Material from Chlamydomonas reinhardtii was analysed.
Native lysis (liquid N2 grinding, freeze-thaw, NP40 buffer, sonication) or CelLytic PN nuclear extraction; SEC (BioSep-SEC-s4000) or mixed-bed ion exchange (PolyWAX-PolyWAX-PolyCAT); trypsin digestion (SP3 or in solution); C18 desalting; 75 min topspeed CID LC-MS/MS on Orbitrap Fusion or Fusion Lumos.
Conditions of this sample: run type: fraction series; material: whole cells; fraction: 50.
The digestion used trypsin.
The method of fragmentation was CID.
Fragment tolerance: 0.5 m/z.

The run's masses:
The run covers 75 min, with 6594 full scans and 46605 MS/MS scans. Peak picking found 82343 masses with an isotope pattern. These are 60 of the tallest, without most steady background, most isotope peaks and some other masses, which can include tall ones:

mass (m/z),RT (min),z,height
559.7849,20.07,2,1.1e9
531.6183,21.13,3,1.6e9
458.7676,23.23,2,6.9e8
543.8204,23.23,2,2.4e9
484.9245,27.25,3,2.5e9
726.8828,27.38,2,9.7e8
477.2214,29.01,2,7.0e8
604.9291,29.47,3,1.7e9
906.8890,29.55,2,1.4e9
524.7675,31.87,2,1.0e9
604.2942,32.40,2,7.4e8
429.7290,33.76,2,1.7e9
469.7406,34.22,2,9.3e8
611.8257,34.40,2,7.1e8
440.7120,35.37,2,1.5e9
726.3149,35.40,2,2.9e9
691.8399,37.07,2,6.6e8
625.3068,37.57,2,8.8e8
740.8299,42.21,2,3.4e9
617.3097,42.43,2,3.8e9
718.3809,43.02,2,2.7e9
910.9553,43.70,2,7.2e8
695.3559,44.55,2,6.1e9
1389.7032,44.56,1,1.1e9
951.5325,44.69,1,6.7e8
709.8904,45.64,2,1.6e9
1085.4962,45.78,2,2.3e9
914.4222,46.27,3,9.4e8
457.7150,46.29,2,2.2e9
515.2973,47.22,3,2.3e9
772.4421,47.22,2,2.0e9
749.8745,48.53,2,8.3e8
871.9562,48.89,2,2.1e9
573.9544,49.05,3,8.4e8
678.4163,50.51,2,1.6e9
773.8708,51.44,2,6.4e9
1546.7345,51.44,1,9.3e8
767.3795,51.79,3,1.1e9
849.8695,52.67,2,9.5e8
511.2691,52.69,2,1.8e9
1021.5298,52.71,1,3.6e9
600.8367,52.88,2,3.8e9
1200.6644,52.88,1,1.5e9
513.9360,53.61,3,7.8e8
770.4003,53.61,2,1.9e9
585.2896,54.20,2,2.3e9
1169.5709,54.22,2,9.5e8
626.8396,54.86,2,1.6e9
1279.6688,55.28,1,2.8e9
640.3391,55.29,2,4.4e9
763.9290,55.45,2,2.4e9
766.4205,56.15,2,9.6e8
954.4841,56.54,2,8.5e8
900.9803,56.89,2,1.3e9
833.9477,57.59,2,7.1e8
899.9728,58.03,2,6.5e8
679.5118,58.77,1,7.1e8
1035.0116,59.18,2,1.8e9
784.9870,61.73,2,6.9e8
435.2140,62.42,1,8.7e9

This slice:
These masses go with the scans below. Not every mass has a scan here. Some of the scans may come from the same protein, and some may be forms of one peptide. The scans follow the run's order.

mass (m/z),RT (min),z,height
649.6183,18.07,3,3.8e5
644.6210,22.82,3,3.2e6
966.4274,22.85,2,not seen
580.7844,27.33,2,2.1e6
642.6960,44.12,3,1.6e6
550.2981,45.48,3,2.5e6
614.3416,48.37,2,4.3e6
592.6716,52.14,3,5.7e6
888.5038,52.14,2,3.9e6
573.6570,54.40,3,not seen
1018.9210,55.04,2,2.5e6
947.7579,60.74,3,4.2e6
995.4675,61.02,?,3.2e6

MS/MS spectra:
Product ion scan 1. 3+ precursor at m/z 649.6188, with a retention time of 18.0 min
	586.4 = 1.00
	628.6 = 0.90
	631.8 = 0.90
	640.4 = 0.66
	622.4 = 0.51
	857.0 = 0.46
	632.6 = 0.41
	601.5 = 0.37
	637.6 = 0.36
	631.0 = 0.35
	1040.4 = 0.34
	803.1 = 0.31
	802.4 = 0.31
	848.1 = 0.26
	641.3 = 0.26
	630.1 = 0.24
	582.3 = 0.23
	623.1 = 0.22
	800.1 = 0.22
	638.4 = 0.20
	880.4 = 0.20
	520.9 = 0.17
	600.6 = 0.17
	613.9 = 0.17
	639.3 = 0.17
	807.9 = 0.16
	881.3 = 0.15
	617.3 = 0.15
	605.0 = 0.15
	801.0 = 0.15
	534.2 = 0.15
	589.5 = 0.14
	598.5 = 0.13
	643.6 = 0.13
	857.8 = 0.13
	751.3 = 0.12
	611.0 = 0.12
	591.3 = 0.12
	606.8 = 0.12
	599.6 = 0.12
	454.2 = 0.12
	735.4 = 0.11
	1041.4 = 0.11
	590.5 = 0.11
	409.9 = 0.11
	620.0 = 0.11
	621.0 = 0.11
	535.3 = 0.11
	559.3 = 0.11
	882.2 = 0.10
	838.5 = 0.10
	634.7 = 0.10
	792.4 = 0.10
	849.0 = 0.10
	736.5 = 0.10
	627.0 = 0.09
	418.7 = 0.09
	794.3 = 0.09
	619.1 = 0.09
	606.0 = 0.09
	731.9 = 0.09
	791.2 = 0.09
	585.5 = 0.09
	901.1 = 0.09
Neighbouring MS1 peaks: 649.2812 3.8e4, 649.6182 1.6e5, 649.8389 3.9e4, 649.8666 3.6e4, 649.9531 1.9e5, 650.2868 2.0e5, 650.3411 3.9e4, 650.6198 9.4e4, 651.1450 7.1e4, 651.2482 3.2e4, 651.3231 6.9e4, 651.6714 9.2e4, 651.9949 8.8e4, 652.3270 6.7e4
Peptide call: SM[+15.9949]LHIHTAC[+57.0215]EEC[+57.0215]EVSK
Match confidence: 0.99
Assignments: y5 at 622.4; y14^2+ at 857.0; y8 at 1040.4; y7 at 880.4; y8^2+ at 520.9; b13^2+ at 807.9; b9^2+ or y13^3+ at 534.2; y6 at 751.3; y10^2+ at 606.8; b8^2+ at 454.2; b6 at 735.4; y8 13C at 1041.4; y12^2+ at 731.9; b15^2+ at 901.1

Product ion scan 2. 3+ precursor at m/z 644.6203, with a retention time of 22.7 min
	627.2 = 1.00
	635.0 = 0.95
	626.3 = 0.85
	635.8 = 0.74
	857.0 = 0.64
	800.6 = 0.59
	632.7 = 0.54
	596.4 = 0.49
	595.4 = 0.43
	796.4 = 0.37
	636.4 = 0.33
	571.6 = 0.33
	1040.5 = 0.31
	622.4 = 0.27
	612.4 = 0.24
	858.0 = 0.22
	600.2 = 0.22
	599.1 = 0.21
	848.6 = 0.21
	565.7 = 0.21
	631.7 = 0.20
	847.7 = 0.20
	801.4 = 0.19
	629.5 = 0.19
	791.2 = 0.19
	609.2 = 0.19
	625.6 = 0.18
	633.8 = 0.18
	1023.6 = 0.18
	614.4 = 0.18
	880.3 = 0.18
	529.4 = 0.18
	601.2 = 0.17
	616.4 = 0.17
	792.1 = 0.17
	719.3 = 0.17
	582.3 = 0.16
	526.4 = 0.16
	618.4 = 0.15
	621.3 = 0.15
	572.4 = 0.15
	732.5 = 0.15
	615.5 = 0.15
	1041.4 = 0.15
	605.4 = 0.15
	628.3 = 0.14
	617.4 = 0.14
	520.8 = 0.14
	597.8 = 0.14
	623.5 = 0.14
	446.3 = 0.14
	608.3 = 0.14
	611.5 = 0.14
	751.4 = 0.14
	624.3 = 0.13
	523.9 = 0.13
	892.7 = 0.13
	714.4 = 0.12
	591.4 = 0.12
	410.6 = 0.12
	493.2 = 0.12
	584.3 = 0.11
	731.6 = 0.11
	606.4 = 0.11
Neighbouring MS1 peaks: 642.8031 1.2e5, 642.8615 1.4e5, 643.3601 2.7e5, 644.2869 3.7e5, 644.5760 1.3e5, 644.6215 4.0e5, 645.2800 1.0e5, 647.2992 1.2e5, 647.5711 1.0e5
Peptide call: SMLHIHTAC[+57.0215]EEC[+57.0215]EVSK as its M+1 isotope
Match confidence: 0.99
Assignments: y14^2+ at 857.0; y13^2+ at 800.6; y14^3+ at 571.6; y8 at 1040.5; y5 at 622.4; y7 at 880.3; b6 at 719.3; b5 at 582.3; b9^2+ at 526.4; y8 13C at 1041.4; y8^2+ at 520.8; y5 13C at 623.5; b8^2+ at 446.3; y6 at 751.4

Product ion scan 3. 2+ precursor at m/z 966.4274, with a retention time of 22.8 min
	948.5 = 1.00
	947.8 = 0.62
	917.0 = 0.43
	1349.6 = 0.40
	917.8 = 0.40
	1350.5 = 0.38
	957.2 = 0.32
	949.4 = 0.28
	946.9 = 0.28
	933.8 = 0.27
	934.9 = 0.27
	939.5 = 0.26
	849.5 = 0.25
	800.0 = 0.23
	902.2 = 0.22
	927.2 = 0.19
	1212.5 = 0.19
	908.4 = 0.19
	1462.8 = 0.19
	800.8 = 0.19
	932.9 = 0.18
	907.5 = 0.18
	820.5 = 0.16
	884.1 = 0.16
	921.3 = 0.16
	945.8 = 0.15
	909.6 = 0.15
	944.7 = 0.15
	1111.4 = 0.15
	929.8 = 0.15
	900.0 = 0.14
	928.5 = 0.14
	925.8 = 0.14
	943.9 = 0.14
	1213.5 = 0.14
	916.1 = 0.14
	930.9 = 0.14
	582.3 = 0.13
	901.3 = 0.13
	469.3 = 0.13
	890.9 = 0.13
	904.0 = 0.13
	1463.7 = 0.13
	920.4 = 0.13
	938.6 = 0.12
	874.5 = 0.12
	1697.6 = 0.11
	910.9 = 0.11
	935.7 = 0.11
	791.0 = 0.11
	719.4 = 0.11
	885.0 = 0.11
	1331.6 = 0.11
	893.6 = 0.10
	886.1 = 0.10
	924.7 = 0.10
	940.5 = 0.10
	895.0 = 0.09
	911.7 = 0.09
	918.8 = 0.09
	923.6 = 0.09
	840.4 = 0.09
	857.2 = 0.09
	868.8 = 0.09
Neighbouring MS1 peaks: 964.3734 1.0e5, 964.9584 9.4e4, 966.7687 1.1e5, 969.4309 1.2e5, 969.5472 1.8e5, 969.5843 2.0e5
Peptide call: SMLHIHTAC[+57.0215]EEC[+57.0215]EVSK as its M+1 isotope
Match confidence: 0.90
Assignments: y11 at 1349.6; y11 13C at 1350.5; precursor-H2O^2+ at 957.2; y10 at 1212.5; y12 at 1462.8; b7 at 820.5; y9 at 1111.4; y10 13C at 1213.5; b5 at 582.3; b4 at 469.3; y12 13C at 1463.7; b14 at 1697.6; b6 at 719.4; y11-H2O at 1331.6; y14^2+ at 857.2

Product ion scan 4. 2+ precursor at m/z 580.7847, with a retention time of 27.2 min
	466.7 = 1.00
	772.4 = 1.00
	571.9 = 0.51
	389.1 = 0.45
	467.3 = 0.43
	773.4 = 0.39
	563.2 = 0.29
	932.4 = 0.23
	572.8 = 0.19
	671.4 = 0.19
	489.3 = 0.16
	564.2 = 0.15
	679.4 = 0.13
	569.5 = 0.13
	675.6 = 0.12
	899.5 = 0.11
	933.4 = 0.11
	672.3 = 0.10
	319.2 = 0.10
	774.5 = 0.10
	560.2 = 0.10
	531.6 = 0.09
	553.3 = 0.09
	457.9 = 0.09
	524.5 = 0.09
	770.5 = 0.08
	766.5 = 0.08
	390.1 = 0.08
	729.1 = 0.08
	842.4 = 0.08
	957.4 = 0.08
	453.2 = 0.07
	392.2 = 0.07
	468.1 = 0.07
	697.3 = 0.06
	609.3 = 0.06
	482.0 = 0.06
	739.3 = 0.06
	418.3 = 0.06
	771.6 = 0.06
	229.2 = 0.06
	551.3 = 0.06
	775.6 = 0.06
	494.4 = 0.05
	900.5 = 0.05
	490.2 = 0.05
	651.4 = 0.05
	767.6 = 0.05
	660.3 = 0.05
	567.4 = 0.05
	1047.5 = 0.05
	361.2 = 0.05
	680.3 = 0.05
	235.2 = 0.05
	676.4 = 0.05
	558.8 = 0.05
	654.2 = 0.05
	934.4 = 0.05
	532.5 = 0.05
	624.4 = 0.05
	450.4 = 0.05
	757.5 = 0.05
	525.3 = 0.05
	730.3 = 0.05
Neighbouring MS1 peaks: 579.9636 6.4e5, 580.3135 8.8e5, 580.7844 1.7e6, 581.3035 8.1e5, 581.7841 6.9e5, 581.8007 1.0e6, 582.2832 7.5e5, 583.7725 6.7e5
Peptide call: LDC[+57.0215]PSVAVDGK
Match confidence: 0.99
Assignments: y9^2+ at 466.7; y8 at 772.4; precursor-H2O^2+ at 571.9; b3 at 389.1; y8 13C at 773.4; y9 at 932.4; y5 at 489.3; y9 13C at 933.4; b6 at 672.3; y3 at 319.2; y9-H2O^2+ at 457.9; y10^2+ at 524.5; b3 13C at 390.1; b8 at 842.4; b9 at 957.4; y4 at 418.3; b2 at 229.2; y5 13C at 490.2; y10 at 1047.5; a3 at 361.2; b6-H2O at 654.2

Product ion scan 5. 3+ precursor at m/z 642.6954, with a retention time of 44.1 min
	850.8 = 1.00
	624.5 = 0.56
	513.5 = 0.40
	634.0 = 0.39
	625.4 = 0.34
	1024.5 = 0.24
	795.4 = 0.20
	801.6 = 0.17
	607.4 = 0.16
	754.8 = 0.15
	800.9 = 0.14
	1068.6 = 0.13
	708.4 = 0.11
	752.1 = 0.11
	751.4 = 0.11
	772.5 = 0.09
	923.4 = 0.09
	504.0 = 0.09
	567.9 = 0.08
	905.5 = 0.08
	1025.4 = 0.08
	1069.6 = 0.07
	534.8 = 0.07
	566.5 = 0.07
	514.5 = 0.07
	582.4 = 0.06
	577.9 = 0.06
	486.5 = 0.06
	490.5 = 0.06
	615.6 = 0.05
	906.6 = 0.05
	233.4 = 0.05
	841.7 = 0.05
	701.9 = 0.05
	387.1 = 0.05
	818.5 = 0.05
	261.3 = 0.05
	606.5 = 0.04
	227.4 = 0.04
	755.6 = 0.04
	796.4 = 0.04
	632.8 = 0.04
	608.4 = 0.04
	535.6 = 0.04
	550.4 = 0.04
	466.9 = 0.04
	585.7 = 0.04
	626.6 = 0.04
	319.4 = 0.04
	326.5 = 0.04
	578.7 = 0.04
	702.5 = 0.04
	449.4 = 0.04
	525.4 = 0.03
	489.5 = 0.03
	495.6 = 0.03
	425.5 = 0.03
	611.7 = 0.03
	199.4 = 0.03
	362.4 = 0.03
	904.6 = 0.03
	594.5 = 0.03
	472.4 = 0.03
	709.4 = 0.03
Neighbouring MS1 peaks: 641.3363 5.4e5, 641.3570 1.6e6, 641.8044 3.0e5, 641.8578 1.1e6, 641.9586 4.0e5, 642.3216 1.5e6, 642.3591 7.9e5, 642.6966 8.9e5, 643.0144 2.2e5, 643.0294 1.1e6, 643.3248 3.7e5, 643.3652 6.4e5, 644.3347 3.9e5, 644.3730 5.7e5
Peptide call: LIVVVNKLDC[+57.0215]PSVAVDGK
Match confidence: 0.99
Assignments: y16^2+ at 850.8; b15-H2O^2+ at 795.4; b14^2+ at 754.8; y15^2+ at 800.9; y14^2+ at 751.4; y8 at 772.5; b10^2+ at 577.9; y13^2+ at 701.9; y9^2+ at 466.9; b4 at 425.5

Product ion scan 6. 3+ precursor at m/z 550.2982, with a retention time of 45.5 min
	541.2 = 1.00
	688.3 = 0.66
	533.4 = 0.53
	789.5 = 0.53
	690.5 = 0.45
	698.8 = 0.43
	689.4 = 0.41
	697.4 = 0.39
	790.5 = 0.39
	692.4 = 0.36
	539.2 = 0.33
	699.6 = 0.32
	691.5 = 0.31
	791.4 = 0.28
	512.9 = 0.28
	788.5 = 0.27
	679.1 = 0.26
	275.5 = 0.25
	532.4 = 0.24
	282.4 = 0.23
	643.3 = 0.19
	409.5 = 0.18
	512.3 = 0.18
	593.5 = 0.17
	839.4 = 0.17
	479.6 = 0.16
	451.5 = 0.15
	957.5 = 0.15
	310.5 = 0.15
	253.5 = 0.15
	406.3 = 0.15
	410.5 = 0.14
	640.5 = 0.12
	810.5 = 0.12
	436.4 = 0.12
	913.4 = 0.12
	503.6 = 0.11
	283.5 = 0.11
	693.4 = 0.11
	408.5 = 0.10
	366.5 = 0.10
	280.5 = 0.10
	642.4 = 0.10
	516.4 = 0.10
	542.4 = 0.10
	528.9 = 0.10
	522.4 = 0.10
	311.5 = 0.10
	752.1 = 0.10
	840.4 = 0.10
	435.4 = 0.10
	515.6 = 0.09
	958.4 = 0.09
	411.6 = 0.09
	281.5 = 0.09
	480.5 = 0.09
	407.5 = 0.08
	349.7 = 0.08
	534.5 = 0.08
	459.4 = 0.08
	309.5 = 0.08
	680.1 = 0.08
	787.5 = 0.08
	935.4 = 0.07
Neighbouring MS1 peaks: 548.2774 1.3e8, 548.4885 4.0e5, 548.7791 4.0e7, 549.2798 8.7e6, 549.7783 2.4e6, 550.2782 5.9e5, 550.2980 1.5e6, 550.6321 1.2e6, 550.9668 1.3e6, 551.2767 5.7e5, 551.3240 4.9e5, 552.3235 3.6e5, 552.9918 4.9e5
Peptide call: DHLNIVFIGHIDAGK
Match confidence: 0.99
Assignments: b12^2+ at 688.3; y13^2+ at 698.8; y7 at 697.4; b6 at 692.4; b5 at 593.5; b7 at 839.4; y9^2+ at 479.6; y9 at 957.5; y6 at 640.5; y8 at 810.5; b6 13C at 693.4; y12^2+ at 642.4; y10^2+ at 528.9; b14^2+ at 752.1; b7 13C at 840.4; y9 13C at 958.4; b8-NH3 at 935.4

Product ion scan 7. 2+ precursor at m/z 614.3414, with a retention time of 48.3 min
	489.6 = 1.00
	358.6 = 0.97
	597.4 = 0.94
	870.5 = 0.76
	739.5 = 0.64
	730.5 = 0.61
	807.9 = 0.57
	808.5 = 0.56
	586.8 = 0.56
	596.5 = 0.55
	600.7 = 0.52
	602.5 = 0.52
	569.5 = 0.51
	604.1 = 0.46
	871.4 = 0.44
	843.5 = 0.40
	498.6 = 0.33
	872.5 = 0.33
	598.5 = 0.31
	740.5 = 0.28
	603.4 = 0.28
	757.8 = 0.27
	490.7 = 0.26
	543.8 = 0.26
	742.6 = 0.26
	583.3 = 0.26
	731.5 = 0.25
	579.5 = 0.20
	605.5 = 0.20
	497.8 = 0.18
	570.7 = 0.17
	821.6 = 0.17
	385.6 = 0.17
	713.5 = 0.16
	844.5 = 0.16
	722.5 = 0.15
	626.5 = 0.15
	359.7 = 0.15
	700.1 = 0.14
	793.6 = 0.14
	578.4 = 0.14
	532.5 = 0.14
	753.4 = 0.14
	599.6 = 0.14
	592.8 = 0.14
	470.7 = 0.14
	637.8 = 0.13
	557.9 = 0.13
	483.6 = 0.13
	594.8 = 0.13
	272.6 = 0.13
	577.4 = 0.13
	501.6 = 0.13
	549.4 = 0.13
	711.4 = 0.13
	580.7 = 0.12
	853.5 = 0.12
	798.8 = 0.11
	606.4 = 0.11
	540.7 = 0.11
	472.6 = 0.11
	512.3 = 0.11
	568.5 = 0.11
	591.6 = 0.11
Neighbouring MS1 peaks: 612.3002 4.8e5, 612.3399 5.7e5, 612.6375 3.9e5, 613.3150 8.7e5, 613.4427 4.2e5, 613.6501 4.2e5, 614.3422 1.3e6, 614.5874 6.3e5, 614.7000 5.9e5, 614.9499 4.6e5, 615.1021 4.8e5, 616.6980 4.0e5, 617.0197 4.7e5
Peptide call: VGDLLQIMPNK
Match confidence: 0.99
Assignments: y4 at 489.6; y3 at 358.6; b8 at 870.5; b7 at 739.5; y6 at 730.5; y5 at 602.5; b8 13C at 871.4; y7 at 843.5; b7 13C at 740.5; y4 13C at 490.7; y6 13C at 731.5; precursor-H2O^2+ at 605.5; y7 13C at 844.5; b7-NH3 at 722.5; b6 at 626.5; y3 13C at 359.7

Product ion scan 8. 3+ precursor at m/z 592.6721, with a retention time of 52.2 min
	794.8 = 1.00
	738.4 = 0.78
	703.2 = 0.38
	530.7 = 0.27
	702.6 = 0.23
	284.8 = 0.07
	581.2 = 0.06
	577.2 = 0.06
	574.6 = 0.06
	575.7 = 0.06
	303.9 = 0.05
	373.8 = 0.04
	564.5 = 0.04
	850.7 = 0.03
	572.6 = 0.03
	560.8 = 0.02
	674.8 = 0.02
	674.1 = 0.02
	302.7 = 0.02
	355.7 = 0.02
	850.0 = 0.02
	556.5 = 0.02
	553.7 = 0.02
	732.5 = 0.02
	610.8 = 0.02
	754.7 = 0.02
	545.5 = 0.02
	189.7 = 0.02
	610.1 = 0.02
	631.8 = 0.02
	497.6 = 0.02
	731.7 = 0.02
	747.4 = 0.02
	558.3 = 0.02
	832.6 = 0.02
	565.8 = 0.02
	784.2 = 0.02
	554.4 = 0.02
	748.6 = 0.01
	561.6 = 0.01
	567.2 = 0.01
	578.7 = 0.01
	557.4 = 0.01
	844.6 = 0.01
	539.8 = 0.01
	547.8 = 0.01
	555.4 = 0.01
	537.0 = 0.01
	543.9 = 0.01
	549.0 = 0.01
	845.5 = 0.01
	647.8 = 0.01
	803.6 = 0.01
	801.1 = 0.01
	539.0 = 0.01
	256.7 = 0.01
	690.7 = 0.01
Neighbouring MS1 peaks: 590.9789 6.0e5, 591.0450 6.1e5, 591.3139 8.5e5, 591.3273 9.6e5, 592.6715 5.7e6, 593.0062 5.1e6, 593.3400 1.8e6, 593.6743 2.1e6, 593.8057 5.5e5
Peptide call: STLAGQILFLTGGVDKR
Match confidence: 0.99
Assignments: y15^2+ at 794.8; y14^2+ at 738.4; y13^2+ at 702.6; b11-H2O^2+ at 564.5; y12^2+ at 674.1

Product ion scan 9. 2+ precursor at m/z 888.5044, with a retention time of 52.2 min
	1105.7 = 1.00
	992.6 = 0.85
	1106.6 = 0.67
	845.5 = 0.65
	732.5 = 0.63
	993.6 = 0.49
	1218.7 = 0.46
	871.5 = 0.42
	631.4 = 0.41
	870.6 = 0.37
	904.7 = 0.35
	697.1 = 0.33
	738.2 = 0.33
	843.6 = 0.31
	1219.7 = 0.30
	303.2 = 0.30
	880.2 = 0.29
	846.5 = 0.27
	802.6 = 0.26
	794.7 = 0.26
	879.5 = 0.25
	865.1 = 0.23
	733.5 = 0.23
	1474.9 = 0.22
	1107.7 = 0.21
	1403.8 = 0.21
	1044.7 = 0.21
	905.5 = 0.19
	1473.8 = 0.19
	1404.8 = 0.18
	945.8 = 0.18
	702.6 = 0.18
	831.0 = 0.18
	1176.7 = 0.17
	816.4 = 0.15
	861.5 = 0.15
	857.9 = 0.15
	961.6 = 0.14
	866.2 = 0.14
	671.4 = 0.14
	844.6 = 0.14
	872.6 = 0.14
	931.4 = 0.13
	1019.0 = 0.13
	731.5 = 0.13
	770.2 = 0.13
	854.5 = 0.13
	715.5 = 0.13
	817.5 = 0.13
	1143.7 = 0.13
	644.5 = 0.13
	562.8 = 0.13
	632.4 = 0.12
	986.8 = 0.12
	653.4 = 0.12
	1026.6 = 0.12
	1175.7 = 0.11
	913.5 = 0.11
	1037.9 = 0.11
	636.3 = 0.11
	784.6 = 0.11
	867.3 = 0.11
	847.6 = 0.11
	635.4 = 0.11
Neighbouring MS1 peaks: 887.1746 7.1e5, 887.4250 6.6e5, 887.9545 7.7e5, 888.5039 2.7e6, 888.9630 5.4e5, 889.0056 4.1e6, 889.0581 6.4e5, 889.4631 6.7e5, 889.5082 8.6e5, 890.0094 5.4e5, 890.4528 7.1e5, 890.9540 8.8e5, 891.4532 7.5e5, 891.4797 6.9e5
Same neutral mass as scan 8, in a different charge state and at about the same time. Shared peaks include scan 8's y13^2+, y14^2+ and y15^2+.
Peptide call: STLAGQILFLTGGVDKR
Match confidence: 0.99
Assignments: y10 at 1105.7; y9 at 992.6; y10 13C at 1106.6; y8 at 845.5; y7 at 732.5; y9 13C at 993.6; y11 at 1218.7; y6 at 631.4; y14^2+ at 738.2; y11 13C at 1219.7; y2 at 303.2; y8 13C at 846.5; y15^2+ at 794.7; precursor-H2O^2+ at 879.5; y7 13C at 733.5; y14 at 1474.9; y13 at 1403.8; b10 at 1044.7; b15 at 1473.8; y13 13C at 1404.8; y13^2+ at 702.6; b7 at 671.4; b9 at 931.4; y6 13C at 632.4; b7-H2O at 653.4; b10-H2O at 1026.6; b9-H2O at 913.5; b8 at 784.6

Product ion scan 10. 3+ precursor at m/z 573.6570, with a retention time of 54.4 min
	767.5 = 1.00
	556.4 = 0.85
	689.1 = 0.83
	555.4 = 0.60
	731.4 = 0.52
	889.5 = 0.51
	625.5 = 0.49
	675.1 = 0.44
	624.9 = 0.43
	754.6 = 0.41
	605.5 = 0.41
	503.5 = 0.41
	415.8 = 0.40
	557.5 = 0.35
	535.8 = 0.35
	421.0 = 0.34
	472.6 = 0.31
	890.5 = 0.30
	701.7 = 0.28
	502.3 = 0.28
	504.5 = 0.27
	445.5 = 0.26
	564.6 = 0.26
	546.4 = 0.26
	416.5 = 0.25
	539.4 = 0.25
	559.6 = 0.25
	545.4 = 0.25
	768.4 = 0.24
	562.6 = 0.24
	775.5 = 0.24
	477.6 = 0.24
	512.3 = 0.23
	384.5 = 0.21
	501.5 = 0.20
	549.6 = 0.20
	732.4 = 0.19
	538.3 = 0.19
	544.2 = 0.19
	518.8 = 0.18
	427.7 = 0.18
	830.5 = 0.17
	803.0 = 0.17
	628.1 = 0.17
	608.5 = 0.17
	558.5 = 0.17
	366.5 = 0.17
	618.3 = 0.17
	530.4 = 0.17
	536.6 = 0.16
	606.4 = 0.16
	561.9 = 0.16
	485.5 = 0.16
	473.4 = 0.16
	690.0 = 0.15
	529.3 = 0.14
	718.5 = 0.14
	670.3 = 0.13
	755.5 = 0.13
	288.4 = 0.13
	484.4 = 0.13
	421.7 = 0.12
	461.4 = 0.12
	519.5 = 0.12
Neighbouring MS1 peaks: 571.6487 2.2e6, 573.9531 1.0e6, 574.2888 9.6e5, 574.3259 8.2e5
Peptide call: ARFDQIVNGLTPFLK
Match confidence: 0.99
Assignments: b6 at 731.4; y8 at 889.5; y5 at 605.5; b7^2+ at 415.8; y8 13C at 890.5; y8^2+ at 445.5; y7 at 775.5; b9^2+ at 501.5; b6 13C at 732.4; b7 at 830.5; b11^2+ at 608.5; b6^2+ at 366.5; b5 at 618.3; y5 13C at 606.4; y6 at 718.5

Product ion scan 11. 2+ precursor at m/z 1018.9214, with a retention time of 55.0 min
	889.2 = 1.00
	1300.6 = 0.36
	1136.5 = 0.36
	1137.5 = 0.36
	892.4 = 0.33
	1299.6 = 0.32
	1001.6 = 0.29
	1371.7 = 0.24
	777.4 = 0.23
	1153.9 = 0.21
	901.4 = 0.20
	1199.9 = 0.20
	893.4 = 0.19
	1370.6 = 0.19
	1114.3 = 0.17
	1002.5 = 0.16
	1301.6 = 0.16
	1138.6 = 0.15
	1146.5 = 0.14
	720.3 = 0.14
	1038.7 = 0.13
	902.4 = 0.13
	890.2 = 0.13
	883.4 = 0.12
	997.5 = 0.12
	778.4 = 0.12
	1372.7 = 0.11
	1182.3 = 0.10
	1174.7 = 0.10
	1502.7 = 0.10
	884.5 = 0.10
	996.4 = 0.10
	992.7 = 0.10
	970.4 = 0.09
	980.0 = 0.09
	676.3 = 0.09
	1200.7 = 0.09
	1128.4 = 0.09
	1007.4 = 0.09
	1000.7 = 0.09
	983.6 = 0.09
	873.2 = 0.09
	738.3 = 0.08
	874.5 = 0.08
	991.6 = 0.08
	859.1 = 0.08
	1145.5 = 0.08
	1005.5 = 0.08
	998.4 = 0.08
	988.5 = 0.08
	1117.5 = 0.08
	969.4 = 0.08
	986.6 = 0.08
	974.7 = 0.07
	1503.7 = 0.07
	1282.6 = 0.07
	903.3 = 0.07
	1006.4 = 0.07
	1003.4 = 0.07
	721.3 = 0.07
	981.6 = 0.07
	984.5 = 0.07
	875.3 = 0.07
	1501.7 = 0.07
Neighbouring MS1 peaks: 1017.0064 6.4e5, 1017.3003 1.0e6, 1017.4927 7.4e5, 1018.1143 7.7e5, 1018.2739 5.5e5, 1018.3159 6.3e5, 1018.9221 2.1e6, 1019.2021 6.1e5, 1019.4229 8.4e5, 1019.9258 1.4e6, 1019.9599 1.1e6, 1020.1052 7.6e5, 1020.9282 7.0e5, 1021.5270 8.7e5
Peptide call: EGWYMAYIMDTNEEER
Match confidence: 0.90
Assignments: y9 at 1136.5; y7 at 892.4; y10 at 1299.6; y6 at 777.4; b7 at 901.4; y7 13C at 893.4; y11 at 1370.6; b6-H2O at 720.3; b7 13C at 902.4; b7-H2O at 883.4; y6 13C at 778.4; b8-H2O at 996.4; y5 at 676.3; b6 at 738.3; b9 at 1145.5; a9 at 1117.5; a8 at 986.6; y10-NH3 at 1282.6; y12 at 1501.7

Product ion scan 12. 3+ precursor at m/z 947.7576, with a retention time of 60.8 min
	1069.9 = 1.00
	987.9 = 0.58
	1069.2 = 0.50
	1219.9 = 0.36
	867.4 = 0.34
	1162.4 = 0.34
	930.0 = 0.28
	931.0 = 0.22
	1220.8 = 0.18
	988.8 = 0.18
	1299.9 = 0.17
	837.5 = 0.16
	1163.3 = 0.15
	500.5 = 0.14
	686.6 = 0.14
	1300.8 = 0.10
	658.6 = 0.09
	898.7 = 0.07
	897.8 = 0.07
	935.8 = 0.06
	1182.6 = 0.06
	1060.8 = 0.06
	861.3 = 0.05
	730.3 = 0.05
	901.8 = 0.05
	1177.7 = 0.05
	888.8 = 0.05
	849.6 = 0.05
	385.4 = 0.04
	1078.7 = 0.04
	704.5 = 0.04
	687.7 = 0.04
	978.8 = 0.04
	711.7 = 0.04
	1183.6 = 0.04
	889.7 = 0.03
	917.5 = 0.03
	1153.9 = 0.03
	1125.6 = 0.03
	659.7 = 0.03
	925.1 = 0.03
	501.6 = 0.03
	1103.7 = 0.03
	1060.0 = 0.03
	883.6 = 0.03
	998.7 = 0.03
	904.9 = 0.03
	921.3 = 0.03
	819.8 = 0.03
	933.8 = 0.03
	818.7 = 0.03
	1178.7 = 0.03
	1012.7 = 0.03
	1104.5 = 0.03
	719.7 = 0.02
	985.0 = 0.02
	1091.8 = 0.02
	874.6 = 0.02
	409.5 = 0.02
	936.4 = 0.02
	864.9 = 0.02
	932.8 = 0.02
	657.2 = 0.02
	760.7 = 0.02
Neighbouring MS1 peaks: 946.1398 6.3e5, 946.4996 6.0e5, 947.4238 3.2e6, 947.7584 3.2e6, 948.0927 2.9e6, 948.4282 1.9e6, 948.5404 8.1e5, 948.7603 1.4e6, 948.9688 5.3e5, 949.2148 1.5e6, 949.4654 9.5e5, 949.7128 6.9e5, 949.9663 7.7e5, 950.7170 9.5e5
Peptide call: ELC[+57.0215]DWYDGETLFSVLDHMEPVER as its M+1 isotope
Match confidence: 0.99
Assignments: y17^2+ at 987.9; y18^2+ at 1069.2; y20^2+ or b20^2+ at 1219.9; b6 at 867.4; y19^2+ at 1162.4; y16^2+ at 930.0; y21^2+ at 1299.9; y4 at 500.5; b5-H2O at 686.6; y7 at 897.8; y15^2+ at 901.8; b5 at 704.5; b5-H2O 13C at 687.7; y9 at 1125.6; y4 13C at 501.6; y8 at 1012.7; y6 at 760.7

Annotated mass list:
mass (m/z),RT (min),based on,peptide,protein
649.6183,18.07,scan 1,SM[+15.9949]LHIHTAC[+57.0215]EEC[+57.0215]EVSK,Tr-type G domain-containing protein (A0A2K3DPW5)
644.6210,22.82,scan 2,SMLHIHTAC[+57.0215]EEC[+57.0215]EVSK as its M+1 isotope,Tr-type G domain-containing protein (A0A2K3DPW5)
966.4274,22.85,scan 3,SMLHIHTAC[+57.0215]EEC[+57.0215]EVSK as its M+1 isotope,Tr-type G domain-containing protein (A0A2K3DPW5)
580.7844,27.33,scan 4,LDC[+57.0215]PSVAVDGK,Tr-type G domain-containing protein (A0A2K3DPW5)
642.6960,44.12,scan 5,LIVVVNKLDC[+57.0215]PSVAVDGK,Tr-type G domain-containing protein (A0A2K3DPW5)
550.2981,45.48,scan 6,DHLNIVFIGHIDAGK,Tr-type G domain-containing protein (A0A2K3DPW5)
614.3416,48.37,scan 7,VGDLLQIMPNK,Tr-type G domain-containing protein (A0A2K3DPW5)
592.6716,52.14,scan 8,STLAGQILFLTGGVDKR,Tr-type G domain-containing protein (A0A2K3DPW5)
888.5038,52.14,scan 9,STLAGQILFLTGGVDKR,Tr-type G domain-containing protein (A0A2K3DPW5)
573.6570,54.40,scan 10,ARFDQIVNGLTPFLK,Tr-type G domain-containing protein (A0A2K3DPW5)
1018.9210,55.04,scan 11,EGWYMAYIMDTNEEER,Tr-type G domain-containing protein (A0A2K3DPW5)
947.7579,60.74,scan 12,ELC[+57.0215]DWYDGETLFSVLDHMEPVER as its M+1 isotope,Tr-type G domain-containing protein (A0A2K3DPW5)
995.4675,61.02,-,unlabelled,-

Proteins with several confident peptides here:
- Scans 1, 2, 3, 4, 5, 6, 7, 8, 9, 10, 11 and 12: 9 peptides of Tr-type G domain-containing protein (CHLRE_06g284750v5, A0A2K3DPW5). These scans cover residues 142-173, 188-203, 284-301, 305-319, 349-371, 403-413 and 490-505 of its 574 residues.